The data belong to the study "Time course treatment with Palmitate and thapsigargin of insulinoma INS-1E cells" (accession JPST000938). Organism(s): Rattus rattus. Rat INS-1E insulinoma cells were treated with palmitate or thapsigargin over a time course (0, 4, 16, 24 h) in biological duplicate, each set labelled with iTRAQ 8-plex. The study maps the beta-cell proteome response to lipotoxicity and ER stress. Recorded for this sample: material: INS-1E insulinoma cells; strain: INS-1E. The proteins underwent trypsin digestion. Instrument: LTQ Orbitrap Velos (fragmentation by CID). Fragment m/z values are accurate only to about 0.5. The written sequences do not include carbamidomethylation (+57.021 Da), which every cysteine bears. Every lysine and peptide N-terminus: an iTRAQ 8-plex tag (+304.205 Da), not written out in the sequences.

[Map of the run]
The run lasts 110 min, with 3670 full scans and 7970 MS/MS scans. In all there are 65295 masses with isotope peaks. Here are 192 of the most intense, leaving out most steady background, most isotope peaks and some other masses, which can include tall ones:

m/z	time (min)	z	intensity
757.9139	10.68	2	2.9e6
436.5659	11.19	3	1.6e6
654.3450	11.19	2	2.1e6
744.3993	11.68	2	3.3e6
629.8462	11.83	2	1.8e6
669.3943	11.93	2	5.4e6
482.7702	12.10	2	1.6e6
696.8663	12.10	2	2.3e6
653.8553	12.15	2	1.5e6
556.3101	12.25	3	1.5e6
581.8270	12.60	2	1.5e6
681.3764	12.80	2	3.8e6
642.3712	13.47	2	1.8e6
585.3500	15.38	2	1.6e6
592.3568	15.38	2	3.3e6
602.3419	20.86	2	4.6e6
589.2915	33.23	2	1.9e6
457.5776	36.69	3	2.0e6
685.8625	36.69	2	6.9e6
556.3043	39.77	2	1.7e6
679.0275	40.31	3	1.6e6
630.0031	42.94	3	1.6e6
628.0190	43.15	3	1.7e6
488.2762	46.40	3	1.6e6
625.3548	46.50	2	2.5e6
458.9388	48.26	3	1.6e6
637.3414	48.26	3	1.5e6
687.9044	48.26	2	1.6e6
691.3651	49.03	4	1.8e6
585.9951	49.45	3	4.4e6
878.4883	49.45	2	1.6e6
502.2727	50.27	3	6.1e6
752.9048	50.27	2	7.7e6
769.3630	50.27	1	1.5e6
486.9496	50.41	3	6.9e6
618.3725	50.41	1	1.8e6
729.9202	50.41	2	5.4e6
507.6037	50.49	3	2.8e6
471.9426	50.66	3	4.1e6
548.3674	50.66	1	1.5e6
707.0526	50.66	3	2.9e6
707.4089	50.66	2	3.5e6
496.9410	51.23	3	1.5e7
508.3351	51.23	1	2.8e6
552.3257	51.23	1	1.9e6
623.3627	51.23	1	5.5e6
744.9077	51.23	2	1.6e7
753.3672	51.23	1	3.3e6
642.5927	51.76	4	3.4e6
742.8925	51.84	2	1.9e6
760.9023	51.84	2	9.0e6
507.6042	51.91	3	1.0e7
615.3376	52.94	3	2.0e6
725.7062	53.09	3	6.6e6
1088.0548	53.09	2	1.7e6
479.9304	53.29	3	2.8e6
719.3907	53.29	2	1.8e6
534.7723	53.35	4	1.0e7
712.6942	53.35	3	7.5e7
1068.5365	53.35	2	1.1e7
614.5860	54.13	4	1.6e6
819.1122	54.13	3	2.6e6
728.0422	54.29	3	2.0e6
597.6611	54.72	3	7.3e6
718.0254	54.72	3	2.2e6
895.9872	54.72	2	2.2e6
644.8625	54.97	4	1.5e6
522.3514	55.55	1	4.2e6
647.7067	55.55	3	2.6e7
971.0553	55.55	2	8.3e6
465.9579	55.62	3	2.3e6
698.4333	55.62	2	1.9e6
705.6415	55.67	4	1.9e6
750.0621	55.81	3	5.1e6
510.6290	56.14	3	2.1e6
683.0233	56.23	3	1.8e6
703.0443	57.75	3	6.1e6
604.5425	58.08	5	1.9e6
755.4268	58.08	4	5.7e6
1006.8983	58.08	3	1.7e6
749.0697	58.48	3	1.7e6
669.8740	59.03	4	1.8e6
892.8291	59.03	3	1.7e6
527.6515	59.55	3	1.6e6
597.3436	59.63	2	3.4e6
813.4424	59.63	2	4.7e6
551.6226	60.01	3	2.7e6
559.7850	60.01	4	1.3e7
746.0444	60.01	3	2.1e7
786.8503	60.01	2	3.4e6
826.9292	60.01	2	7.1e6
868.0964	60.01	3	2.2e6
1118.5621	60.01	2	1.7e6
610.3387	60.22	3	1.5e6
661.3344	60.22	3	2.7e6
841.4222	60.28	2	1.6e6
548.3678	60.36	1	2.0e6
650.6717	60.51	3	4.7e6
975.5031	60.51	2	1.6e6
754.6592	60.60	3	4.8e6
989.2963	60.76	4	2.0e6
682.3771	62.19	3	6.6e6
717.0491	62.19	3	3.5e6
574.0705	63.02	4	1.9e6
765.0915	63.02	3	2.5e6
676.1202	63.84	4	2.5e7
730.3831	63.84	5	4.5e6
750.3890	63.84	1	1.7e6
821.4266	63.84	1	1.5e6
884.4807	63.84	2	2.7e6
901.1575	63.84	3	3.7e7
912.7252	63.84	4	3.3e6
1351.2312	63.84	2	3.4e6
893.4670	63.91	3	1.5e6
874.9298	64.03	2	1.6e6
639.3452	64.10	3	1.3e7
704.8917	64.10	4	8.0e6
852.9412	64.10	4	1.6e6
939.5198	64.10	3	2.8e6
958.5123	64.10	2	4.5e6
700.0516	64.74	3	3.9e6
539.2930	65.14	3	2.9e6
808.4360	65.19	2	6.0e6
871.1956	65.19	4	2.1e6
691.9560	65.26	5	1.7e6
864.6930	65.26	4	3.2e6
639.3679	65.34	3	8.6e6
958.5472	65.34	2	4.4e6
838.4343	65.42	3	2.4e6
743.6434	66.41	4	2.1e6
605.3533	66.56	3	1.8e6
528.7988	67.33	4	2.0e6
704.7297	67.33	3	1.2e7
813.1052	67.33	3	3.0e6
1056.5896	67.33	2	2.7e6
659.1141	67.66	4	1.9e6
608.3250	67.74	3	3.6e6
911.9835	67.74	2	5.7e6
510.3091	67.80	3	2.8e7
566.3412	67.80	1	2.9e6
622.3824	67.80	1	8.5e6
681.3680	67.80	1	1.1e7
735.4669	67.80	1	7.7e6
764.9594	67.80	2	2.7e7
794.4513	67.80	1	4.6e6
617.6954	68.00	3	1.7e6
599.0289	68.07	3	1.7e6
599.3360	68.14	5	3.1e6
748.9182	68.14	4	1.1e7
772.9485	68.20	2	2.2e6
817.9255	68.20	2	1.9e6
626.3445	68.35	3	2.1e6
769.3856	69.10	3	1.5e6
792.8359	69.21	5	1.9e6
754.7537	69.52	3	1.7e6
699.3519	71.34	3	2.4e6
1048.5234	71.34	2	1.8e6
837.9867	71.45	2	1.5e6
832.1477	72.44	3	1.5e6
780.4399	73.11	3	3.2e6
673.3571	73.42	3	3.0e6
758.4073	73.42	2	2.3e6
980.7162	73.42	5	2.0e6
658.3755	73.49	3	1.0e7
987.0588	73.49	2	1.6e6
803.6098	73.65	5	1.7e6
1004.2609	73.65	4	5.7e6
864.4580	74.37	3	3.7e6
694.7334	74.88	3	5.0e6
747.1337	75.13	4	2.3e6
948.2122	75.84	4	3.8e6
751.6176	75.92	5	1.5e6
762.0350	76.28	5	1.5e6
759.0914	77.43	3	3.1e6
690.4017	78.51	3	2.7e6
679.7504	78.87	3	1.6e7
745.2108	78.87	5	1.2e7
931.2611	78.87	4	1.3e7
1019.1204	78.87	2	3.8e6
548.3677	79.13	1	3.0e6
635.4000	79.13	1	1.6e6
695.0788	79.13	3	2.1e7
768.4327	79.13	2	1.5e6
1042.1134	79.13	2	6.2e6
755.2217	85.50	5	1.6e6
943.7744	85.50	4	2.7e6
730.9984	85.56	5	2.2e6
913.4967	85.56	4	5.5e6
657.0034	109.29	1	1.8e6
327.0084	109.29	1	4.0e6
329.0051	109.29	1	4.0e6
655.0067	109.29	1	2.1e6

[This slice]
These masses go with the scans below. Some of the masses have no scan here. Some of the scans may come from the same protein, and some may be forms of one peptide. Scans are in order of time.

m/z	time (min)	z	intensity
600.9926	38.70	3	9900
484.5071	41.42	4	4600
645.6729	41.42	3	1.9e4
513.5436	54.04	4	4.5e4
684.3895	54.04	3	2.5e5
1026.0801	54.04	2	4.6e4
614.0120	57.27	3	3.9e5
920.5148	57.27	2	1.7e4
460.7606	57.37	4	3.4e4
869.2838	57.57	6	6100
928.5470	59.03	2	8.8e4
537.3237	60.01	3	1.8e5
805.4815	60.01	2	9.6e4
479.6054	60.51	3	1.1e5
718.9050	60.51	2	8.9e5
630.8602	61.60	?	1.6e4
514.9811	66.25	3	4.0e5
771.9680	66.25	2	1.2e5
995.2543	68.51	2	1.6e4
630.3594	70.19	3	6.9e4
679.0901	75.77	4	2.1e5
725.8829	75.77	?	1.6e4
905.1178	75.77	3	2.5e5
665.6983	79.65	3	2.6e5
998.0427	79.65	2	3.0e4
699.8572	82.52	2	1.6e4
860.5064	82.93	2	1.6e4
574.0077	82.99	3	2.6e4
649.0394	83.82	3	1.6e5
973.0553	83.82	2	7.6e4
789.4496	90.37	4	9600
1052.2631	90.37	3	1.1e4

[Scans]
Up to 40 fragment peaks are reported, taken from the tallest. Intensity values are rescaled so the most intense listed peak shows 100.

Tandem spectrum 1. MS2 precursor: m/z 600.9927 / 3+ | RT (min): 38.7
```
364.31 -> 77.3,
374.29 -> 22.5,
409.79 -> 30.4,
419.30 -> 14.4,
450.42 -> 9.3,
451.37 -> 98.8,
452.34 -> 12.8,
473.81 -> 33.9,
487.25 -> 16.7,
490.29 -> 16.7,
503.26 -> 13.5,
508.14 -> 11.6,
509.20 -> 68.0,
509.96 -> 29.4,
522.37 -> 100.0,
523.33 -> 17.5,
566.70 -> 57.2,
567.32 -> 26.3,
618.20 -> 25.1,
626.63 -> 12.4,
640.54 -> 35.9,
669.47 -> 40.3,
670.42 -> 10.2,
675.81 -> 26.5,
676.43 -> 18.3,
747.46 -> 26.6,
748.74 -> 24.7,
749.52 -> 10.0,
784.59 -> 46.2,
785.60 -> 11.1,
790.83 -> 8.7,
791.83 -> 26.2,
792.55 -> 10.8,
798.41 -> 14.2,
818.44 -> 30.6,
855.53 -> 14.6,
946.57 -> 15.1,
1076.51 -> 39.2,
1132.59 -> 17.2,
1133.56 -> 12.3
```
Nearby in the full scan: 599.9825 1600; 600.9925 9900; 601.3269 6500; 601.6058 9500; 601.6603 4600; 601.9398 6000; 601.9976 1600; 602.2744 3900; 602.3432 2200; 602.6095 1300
Matched peaks: none made
Peptide matches: unassigned

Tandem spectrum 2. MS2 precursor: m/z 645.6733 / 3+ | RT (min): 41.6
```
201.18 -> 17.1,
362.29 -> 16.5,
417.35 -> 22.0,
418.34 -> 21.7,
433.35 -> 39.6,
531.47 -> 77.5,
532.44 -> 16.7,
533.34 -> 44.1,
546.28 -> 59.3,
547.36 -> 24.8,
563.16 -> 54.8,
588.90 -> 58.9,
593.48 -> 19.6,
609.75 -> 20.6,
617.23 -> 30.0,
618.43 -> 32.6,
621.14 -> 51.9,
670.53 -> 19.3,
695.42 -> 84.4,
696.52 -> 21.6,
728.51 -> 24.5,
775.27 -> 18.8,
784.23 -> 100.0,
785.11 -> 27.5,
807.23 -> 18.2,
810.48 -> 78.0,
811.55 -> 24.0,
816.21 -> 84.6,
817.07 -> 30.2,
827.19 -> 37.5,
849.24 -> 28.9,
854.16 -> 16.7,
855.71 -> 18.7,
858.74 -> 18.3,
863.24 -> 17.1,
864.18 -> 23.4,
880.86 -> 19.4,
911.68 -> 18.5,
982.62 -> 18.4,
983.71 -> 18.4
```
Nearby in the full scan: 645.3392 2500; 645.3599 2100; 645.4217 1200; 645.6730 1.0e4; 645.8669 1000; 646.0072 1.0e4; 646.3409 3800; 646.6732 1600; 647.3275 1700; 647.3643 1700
Matched peaks:
417.35	y3
546.28	y4
563.16	y6(2+)
621.14	y7(2+)
362.29	b1
433.35	b2
810.48	b5
880.86	b10(2+)
695.42	b4 or b7(2+)
547.36	y4 isotope
811.55	b5 isotope
Peptide matches: {"GAFDDM(ox)KELER": "99%"}
Protein: Slit homolog 1 protein (Slit1, O88279, Rattus norvegicus)

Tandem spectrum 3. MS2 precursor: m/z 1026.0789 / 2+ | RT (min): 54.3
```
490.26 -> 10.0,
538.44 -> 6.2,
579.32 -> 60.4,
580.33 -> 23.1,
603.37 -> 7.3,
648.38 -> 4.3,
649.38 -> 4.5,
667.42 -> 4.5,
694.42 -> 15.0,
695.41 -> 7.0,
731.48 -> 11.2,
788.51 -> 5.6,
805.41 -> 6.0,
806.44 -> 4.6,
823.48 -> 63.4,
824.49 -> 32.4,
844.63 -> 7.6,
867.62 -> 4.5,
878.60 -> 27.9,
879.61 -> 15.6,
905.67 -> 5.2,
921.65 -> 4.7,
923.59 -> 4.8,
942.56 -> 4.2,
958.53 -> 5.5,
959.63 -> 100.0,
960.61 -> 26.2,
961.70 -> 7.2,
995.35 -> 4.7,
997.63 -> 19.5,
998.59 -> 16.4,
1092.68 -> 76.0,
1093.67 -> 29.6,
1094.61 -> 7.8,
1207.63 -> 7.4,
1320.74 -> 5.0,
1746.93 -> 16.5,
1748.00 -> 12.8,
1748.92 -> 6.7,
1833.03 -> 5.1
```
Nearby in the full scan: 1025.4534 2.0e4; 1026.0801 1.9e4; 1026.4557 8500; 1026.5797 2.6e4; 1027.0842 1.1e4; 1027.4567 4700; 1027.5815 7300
Matched peaks:
538.44	y2
667.42	y3
867.62	y5
1092.68	y7
1207.63	y8
1320.74	y9
490.26	b2
603.37	b3
731.48	b4
844.63	b5
959.63	b6
649.38	y3-H2O
942.56	b6-NH3
960.61	b6 isotope
1093.67	y7 isotope
Peptide matches: {"GQIQLDPQTVESK": "99%"}
Protein: Active breakpoint cluster region-related protein (Abr, A0A0G2JTR4, Rattus norvegicus)

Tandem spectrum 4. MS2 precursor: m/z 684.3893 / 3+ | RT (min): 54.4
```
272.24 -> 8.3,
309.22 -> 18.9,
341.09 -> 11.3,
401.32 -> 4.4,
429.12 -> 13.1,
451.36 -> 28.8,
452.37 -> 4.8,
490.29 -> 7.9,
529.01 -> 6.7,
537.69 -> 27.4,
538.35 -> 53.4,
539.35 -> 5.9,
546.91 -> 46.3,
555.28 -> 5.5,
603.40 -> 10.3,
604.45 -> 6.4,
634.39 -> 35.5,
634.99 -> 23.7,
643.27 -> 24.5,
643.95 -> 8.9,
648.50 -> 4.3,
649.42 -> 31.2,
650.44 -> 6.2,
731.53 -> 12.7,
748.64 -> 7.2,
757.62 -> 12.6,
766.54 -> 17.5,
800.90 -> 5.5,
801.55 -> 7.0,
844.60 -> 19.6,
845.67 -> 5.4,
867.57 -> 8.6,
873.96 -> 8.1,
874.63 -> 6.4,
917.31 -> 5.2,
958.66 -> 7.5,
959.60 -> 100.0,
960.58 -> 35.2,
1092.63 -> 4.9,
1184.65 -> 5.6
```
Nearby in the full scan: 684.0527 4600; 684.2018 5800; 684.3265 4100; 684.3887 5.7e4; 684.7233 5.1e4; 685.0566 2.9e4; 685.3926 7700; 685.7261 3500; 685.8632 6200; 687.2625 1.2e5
Same neutral mass as scan 3, in a different charge state and at about the same time. Shared peaks include scan 3's b2, b3, b4, b5, b6, y2, y5 and y7.
Matched peaks:
451.36	y1
538.35	y2
766.54	y4
867.57	y5
1092.63	y7
546.91	y7(2+)
490.29	b2
603.40	b3
731.53	b4
844.60	b5
959.60	b6
529.01	b7(2+)
1184.65	b8
643.27	b9(2+)
757.62	b11(2+)
800.90	b12(2+)
649.42	y3-H2O
634.39	b9-H2O(2+)
452.37	y1 isotope
539.35	y2 isotope
960.58	b6 isotope
Peptide matches: {"GQIQLDPQTVESK": "99%"}
Protein: Active breakpoint cluster region-related protein (Abr, A0A0G2JTR4, Rattus norvegicus)

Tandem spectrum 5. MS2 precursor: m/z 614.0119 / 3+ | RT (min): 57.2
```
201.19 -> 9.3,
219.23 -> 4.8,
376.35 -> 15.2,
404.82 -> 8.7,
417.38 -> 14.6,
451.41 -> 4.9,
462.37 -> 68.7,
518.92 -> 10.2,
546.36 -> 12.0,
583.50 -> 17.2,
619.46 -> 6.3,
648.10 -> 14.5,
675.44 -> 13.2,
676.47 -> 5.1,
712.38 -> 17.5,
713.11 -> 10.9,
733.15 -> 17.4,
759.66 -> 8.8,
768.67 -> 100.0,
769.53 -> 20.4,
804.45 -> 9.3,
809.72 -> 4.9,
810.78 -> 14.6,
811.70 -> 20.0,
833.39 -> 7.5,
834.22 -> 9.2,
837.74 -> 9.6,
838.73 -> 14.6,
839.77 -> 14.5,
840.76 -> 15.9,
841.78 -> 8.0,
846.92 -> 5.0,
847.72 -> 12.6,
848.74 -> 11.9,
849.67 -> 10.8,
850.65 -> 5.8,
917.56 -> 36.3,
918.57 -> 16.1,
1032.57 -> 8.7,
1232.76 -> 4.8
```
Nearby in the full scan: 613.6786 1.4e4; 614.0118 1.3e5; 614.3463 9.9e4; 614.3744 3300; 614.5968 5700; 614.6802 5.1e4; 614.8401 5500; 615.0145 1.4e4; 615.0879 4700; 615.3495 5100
Matched peaks:
417.38	y3
546.36	y4
675.44	y5
804.45	y6
917.56	y7
1032.57	y8
733.15	y9(2+)
376.35	b1
404.82	b2(2+)
462.37	b3(2+)
518.92	b4(2+)
583.50	b5(2+)
648.10	b6(2+)
712.38	b7(2+)
768.67	b8(2+)
833.39	b9(2+)
676.47	y5 isotope
918.57	y7 isotope
Peptide matches: {"AKDLEEELER": "99%"}
Protein: Melanoma inhibitory activity protein 2 (Mia2, A0A8I5ZSK4, Rattus norvegicus)

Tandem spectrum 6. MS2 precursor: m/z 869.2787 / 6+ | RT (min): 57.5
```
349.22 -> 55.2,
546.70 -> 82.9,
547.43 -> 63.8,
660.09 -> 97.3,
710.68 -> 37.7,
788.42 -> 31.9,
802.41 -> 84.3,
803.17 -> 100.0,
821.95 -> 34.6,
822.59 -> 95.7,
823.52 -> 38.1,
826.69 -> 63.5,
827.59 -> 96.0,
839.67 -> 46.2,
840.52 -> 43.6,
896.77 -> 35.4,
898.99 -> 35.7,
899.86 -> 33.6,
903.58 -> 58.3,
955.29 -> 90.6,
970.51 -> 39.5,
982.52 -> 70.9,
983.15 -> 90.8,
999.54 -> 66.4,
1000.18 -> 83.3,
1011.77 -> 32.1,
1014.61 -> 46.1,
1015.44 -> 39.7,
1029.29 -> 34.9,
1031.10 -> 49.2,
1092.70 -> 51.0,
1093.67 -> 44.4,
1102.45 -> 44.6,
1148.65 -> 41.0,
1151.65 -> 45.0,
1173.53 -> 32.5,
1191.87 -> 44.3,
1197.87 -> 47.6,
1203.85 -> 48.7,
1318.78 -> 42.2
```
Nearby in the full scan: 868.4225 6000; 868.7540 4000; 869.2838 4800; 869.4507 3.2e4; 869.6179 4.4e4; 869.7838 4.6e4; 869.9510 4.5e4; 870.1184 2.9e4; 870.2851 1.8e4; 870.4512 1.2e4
Matched peaks:
822.59	b5
823.52	b5 isotope
Peptide matches: {"M(ox)DAALLLSLLEANCSLALAEELLLDGWGEPPDPEGRQEAREVAAR isolated at M+1": "25%", "TKPLIPEMCFTTTGCSTDINLSTPYLEEDGTSMLVSCK isolated at M+1": "15%"}
Different peptides fit this precursor.

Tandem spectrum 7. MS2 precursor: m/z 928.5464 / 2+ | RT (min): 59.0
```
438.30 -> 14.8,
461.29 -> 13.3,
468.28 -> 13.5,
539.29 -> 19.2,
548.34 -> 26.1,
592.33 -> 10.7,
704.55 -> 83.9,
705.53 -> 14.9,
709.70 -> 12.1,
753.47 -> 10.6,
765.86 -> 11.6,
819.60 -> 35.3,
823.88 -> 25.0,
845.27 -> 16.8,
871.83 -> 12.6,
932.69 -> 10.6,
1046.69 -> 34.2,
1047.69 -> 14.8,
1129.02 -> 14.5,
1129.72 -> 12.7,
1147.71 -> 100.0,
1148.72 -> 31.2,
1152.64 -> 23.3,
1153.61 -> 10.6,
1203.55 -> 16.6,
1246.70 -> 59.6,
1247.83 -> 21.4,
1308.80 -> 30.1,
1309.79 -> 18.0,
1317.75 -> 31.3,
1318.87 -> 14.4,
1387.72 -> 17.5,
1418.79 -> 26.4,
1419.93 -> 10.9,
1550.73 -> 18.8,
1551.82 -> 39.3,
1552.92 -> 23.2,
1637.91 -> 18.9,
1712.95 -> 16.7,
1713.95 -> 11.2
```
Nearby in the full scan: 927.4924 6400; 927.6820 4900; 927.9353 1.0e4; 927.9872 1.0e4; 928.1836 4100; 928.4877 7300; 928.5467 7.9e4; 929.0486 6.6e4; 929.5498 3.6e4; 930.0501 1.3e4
Matched peaks: none made
Peptide matches: unknown

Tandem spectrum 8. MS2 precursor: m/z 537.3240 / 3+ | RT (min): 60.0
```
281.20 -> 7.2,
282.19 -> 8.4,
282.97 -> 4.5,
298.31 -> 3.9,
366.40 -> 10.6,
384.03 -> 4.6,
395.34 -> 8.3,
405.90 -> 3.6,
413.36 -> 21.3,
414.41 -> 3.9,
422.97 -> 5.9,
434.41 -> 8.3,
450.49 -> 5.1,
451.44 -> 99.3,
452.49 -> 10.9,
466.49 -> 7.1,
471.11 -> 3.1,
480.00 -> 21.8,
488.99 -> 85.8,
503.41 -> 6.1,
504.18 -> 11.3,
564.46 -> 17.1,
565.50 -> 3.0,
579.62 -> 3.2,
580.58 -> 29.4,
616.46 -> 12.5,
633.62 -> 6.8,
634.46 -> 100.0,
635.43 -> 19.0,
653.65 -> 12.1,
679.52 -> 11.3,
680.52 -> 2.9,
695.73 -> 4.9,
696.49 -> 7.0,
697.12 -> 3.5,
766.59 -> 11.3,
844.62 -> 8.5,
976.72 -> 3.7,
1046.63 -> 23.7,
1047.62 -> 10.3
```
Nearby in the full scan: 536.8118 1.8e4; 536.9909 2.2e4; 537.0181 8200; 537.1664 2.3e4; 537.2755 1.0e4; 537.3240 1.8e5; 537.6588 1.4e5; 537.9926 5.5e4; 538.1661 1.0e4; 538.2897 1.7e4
Matched peaks:
451.44	y1
564.46	y2
679.52	y3
766.59	y4
384.03	y4(2+)
976.72	y6
488.99	y6(2+)
634.46	b3
366.40	b4(2+)
844.62	b5
422.97	b5(2+)
466.49	b6(2+)
1046.63	b7
580.58	b8(2+)
480.00	y6-H2O(2+)
503.41	b2-H2O
616.46	b3-H2O
434.41	b1 or y1-NH3
452.49	y1 isotope
565.50	y2 isotope
635.43	b3 isotope
680.52	y3 isotope
1047.62	b7 isotope
Peptide matches: {"ESIPLSDLK": "99%"}
Protein: TBC1 domain containing kinase (Tbck, A0ABK0M685, Rattus norvegicus)

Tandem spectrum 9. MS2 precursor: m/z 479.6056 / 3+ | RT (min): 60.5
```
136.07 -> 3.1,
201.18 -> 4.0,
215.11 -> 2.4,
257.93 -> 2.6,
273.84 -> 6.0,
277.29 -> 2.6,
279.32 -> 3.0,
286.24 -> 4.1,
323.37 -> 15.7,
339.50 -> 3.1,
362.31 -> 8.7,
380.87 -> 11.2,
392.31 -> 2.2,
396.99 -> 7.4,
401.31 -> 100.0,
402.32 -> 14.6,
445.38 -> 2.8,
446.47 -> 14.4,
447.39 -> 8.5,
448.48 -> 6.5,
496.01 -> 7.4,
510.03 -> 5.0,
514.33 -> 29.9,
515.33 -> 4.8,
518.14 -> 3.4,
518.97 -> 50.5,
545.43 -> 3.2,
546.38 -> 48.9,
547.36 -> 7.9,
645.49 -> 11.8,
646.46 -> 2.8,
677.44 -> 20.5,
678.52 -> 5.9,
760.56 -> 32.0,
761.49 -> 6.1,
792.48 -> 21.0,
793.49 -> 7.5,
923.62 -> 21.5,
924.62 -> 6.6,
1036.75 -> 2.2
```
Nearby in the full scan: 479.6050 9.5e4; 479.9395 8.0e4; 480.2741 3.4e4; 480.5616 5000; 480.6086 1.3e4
Matched peaks:
401.31	y3
201.18	y3(2+)
514.33	y4
257.93	y4(2+)
677.44	y5
339.50	y5(2+)
792.48	y6
396.99	y6(2+)
446.47	y7(2+)
362.31	b1
546.38	b3
645.49	b4
323.37	b4(2+)
760.56	b5
380.87	b5(2+)
923.62	b6
1036.75	b7
518.97	b7(2+)
286.24	y2-H2O
510.03	b7-H2O(2+)
136.07	immonium Y
402.32	y3 isotope
515.33	y4 isotope
547.36	b3 isotope
646.46	b4 isotope
678.52	y5 isotope
761.49	b5 isotope
793.49	y6 isotope
924.62	b6 isotope
Peptide matches: {"GIAVDYLPER": "99%"}
Protein: Prolyl 4-hydroxylase subunit alpha-1 (P4ha1, P54001, Rattus norvegicus)

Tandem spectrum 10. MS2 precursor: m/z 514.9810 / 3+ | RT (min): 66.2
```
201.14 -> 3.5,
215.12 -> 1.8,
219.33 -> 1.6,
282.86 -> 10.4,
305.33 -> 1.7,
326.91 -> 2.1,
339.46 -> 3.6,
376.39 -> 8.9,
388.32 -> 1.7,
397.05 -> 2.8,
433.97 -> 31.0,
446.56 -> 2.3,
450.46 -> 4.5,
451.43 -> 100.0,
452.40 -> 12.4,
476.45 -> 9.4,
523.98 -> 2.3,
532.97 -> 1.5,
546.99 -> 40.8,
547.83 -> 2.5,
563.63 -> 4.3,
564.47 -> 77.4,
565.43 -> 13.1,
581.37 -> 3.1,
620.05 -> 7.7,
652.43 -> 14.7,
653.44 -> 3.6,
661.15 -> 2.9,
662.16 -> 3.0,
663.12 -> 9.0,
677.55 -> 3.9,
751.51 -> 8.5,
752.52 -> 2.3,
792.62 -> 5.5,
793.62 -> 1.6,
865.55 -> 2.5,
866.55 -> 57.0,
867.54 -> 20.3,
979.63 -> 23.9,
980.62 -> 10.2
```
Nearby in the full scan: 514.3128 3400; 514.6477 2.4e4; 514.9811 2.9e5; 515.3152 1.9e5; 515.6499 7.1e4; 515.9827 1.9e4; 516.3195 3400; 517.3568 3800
Matched peaks:
451.43	y1
564.47	y2
282.86	y2(2+)
677.55	y3
339.46	y3(2+)
792.62	y4
397.05	y4(2+)
446.56	y5(2+)
581.37	b2
652.43	b3
751.51	b4
376.39	b4(2+)
866.55	b5
433.97	b5(2+)
979.63	b6
546.99	b7(2+)
452.40	y1 isotope
565.43	y2 isotope
653.44	b3 isotope
752.52	b4 isotope
793.62	y4 isotope
867.54	b5 isotope
980.62	b6 isotope
Peptide matches: {"EFAVDIIK": "99%"}
Protein: inorganic diphosphatase (Ppa1, Q499R7, Rattus norvegicus)

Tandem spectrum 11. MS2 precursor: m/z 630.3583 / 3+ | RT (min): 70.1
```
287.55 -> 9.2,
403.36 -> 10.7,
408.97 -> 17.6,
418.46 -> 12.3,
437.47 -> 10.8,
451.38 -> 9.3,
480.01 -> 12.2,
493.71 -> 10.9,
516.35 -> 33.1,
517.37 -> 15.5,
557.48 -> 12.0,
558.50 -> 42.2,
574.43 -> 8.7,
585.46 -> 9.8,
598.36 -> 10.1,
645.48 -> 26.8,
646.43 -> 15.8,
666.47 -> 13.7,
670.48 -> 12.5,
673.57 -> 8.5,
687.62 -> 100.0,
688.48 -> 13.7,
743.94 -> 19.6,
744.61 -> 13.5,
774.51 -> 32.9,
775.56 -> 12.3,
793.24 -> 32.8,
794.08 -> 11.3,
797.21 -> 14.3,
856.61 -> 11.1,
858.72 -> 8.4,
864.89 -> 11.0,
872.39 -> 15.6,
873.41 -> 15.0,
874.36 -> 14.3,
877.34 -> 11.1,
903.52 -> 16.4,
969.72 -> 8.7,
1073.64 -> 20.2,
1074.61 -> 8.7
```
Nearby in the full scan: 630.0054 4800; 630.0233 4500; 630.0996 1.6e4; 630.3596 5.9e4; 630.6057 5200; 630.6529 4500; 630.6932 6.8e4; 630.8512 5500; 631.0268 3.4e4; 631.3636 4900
Matched peaks:
403.36	y3
516.35	y4
645.48	y5
774.51	y6
903.52	y7
1073.64	y9
418.46	b1
574.43	b2
408.97	b4(2+)
437.47	b5(2+)
558.50	b7(2+)
743.94	b10(2+)
793.24	b11(2+)
557.48	b2-NH3
856.61	b5-NH3
969.72	b6-NH3
687.62	b3 or b9(2+)
517.37	y4 isotope
775.56	y6 isotope
1074.61	y9 isotope
Peptide matches: {"LRLEGLEEEIVER": "99%"}
Protein: CDC45 cell division cycle 45-like (S. cerevisiae) (Cdc45, A0ABZ3NNK4, Rattus norvegicus)

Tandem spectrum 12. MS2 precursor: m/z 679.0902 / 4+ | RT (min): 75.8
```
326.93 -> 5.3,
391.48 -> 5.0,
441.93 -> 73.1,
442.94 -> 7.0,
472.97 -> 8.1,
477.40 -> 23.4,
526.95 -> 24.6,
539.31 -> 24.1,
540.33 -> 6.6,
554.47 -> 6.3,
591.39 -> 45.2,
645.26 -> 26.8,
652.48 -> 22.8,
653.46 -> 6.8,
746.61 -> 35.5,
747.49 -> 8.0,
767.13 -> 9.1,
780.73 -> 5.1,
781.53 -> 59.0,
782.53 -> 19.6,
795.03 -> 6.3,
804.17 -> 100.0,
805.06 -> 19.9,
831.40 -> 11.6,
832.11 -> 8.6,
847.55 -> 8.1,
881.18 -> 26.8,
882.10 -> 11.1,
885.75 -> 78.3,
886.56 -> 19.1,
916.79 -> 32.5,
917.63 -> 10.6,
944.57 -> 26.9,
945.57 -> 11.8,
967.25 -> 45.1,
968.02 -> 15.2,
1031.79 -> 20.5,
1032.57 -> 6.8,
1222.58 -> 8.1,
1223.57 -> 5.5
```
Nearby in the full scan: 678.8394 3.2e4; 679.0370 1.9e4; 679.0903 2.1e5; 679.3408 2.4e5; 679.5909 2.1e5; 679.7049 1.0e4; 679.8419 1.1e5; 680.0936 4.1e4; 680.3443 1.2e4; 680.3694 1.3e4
Matched peaks:
441.93	y4(2+)
477.40	y5(2+)
526.95	y6(2+)
591.39	y7(2+)
746.61	y9(2+)
804.17	y10(2+)
885.75	y11(2+)
967.25	y12(2+)
645.26	y12(3+)
1031.79	y13(2+)
539.31	b2
652.48	b3
326.93	b3(2+)
781.53	b4
391.48	b4(2+)
944.57	b5
472.97	b5(2+)
554.47	b6(2+)
1222.58	b7
767.13	b9(2+)
831.40	b10(2+)
881.18	b11(2+)
916.79	b12(2+)
795.03	y10-H2O(2+)
540.33	b2 isotope
653.46	b3 isotope
782.53	b4 isotope
945.57	b5 isotope
1223.57	b7 isotope
Peptide matches: {"SFLEYYDFYEVACKDR": "99%"}
Protein: Ubiquitin-conjugating enzyme E2 Z (Ube2z, Q3B7D1, Rattus norvegicus)

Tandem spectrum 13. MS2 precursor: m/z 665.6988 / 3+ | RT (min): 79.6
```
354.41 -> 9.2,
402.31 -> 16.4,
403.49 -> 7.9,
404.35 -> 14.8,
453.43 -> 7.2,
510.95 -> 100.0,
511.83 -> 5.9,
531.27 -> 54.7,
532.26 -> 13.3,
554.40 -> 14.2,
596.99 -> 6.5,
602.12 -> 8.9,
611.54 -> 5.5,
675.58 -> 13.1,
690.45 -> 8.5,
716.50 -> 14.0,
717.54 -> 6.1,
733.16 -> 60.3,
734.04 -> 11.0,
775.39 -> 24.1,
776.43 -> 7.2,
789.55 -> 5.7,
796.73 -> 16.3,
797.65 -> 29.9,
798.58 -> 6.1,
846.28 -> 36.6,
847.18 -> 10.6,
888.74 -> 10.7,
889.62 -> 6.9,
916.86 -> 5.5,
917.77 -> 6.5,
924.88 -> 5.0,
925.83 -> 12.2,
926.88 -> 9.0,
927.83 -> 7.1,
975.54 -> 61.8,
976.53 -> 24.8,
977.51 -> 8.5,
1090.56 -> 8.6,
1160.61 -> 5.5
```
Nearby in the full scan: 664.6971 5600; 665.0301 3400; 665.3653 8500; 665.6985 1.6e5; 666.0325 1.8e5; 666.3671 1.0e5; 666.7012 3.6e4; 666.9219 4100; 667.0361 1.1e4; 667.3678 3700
Matched peaks:
402.31	y3
531.27	y4
775.39	y6
975.54	y8
1090.56	y9
796.73	y13(2+)
404.35	b1
354.41	b3(2+)
453.43	b5(2+)
510.95	b6(2+)
554.40	b7(2+)
675.58	b9(2+)
733.16	b10(2+)
797.65	b11(2+)
690.45	b3-NH3
789.55	b4-NH3
602.12	b8-H2O(2+)
532.26	y4 isotope
776.43	y6 isotope
976.53	y8 isotope
Peptide matches: {"VFRVVDSIEDEVQR": "99%"}
Protein: Phenylalanine--tRNA ligase alpha subunit (Farsa, Q505J8, Rattus norvegicus)

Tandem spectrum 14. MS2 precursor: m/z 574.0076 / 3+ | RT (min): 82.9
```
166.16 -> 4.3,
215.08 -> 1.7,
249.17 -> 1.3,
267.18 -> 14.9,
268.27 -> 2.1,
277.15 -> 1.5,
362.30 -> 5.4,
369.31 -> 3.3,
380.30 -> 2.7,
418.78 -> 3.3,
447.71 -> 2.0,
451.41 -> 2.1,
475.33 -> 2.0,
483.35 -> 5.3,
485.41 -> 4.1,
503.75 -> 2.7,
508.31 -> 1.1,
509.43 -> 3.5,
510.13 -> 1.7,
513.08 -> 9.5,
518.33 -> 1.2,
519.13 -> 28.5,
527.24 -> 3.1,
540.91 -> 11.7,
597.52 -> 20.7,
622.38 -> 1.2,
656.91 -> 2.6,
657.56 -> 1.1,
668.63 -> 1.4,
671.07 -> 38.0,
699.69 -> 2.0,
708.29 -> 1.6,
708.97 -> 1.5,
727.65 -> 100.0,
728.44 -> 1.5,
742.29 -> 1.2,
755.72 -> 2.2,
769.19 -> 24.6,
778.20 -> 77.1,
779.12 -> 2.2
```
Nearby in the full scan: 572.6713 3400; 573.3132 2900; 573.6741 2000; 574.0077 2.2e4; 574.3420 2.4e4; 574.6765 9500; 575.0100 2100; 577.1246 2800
Matched peaks:
166.16	y1
267.18	y2
380.30	y3
527.24	y4
418.78	b2(2+)
540.91	b4(2+)
597.52	b5(2+)
671.07	b6(2+)
727.65	b7(2+)
778.20	b8(2+)
362.30	y3-H2O
509.43	y4-H2O
769.19	b8-H2O(2+)
Peptide matches: {"KVEDLFLTF": "99%"}
Protein: Spectrin alpha chain, non-erythrocytic 1 (Sptan1, P16086, Rattus norvegicus)

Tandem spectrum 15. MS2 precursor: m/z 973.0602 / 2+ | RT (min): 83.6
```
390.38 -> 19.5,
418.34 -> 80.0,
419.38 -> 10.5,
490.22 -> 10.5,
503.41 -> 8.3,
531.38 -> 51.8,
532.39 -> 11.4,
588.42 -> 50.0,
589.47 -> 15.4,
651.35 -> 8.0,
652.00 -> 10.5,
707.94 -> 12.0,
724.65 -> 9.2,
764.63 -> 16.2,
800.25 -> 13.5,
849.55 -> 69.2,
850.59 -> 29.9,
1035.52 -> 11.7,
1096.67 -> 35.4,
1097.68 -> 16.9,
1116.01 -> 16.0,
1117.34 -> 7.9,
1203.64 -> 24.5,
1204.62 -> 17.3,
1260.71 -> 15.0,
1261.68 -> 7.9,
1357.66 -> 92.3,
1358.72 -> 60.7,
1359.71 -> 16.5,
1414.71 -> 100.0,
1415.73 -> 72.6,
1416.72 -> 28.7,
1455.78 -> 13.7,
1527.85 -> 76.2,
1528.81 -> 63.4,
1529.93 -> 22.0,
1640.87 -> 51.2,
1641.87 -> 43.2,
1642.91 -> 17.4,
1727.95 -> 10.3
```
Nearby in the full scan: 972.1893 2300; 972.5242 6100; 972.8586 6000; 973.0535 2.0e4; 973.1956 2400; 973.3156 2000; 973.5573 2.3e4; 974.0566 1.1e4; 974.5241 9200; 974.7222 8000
Matched peaks:
490.22	y4
849.55	y7
1035.52	y9
1203.64	y11
1260.71	y12
1357.66	y13
1414.71	y14
707.94	y14(2+)
1527.85	y15
764.63	y15(2+)
418.34	b1
531.38	b2
588.42	b3
1096.67	b9
1455.78	b12
390.38	a1
503.41	a2
419.38	b1 isotope
532.39	b2 isotope
850.59	y7 isotope
1097.68	b9 isotope
1204.62	y11 isotope
1261.68	y12 isotope
1358.72	y13 isotope
1415.73	y14 isotope
1528.81	y15 isotope
Peptide matches: {"LLGPGPAADFLVSVER": "90%"}
Protein: Alpha-N-acetylglucosaminidase (Naglu, D3ZZL3, Rattus norvegicus)

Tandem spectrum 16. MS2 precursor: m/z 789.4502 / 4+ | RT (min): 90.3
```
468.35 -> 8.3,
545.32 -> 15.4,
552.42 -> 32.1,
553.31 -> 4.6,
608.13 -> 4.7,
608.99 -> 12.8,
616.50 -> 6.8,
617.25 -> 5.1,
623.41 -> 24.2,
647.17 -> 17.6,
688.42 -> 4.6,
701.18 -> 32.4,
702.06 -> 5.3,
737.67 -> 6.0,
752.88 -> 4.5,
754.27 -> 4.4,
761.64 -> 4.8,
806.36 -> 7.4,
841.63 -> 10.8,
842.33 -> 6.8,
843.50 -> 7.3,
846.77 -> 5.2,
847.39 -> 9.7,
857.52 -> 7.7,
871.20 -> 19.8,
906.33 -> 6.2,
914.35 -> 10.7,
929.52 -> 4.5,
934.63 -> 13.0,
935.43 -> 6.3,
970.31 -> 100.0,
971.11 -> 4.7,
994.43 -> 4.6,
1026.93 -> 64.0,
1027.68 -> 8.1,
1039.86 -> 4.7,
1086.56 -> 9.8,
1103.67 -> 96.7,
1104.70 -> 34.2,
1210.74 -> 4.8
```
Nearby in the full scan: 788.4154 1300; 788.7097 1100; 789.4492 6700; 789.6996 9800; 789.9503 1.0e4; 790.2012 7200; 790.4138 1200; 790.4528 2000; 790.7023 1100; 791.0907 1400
Matched peaks:
545.32	y4
616.50	y5
843.50	y7
1103.67	y9
552.42	y9(2+)
737.67	y13(2+)
701.18	b10(2+)
841.63	b13(2+)
906.33	b14(2+)
934.63	b15(2+)
1026.93	b17(2+)
1086.56	y9-NH3
608.99	b8(2+) or y10(2+)
970.31	y18(2+) or b16(2+)
1104.70	y9 isotope
Peptide matches: {"LTLADIERIAPLAEGALPYNLAELQR": "90%"}
Protein: Solute carrier family 25 member 12 (Slc25a12, A0A8W1B2M1, Rattus norvegicus)

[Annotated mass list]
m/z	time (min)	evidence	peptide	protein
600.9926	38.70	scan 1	unknown	-
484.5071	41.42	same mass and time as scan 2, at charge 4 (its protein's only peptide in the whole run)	GAFDDM(ox)KELER	Slit1 (rests on one peptide)
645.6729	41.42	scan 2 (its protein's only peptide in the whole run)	GAFDDM(ox)KELER	Slit1 (rests on one peptide)
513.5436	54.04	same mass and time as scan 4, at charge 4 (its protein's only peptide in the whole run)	GQIQLDPQTVESK	Abr (rests on one peptide)
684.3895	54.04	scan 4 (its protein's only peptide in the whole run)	GQIQLDPQTVESK	Abr (rests on one peptide)
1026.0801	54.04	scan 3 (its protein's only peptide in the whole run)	GQIQLDPQTVESK	Abr (rests on one peptide)
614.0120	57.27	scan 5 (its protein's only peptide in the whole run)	AKDLEEELER	Mia2 (rests on one peptide)
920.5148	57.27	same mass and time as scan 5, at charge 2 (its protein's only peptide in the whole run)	AKDLEEELER	Mia2 (rests on one peptide)
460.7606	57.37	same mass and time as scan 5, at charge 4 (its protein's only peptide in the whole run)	AKDLEEELER	Mia2 (rests on one peptide)
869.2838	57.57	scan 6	M(ox)DAALLLSLLEANCSLALAEELLLDGWGEPPDPEGRQEAREVAAR isolated at M+1 (only a guess)	-
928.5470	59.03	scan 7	unknown	-
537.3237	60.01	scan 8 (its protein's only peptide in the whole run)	ESIPLSDLK	Tbck (rests on one peptide)
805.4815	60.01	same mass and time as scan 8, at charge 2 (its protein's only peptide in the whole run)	ESIPLSDLK	Tbck (rests on one peptide)
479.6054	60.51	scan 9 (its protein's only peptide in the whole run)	GIAVDYLPER	P4ha1 (rests on one peptide)
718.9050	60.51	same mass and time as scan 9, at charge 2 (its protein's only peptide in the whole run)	GIAVDYLPER	P4ha1 (rests on one peptide)
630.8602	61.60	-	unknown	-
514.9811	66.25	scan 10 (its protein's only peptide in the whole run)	EFAVDIIK	Ppa1 (rests on one peptide)
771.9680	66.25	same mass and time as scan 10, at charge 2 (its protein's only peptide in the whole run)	EFAVDIIK	Ppa1 (rests on one peptide)
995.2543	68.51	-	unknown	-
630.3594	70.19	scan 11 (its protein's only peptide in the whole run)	LRLEGLEEEIVER	Cdc45 (rests on one peptide)
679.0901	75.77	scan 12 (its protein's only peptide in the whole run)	SFLEYYDFYEVACKDR	Ube2z (rests on one peptide)
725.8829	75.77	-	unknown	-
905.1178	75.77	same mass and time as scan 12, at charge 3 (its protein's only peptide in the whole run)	SFLEYYDFYEVACKDR	Ube2z (rests on one peptide)
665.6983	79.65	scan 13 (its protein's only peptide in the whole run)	VFRVVDSIEDEVQR	Farsa (rests on one peptide)
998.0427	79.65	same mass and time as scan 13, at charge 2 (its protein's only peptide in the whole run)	VFRVVDSIEDEVQR	Farsa (rests on one peptide)
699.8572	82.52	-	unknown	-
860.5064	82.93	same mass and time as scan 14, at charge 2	KVEDLFLTF	Sptan1
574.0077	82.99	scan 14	KVEDLFLTF	Sptan1
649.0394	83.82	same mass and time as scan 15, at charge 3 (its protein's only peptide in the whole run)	LLGPGPAADFLVSVER	Naglu (rests on one peptide)
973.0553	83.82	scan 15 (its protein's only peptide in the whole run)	LLGPGPAADFLVSVER	Naglu (rests on one peptide)
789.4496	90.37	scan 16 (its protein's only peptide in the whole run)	LTLADIERIAPLAEGALPYNLAELQR	Slc25a12 (rests on one peptide)
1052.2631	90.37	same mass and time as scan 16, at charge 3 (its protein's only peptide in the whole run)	LTLADIERIAPLAEGALPYNLAELQR	Slc25a12 (rests on one peptide)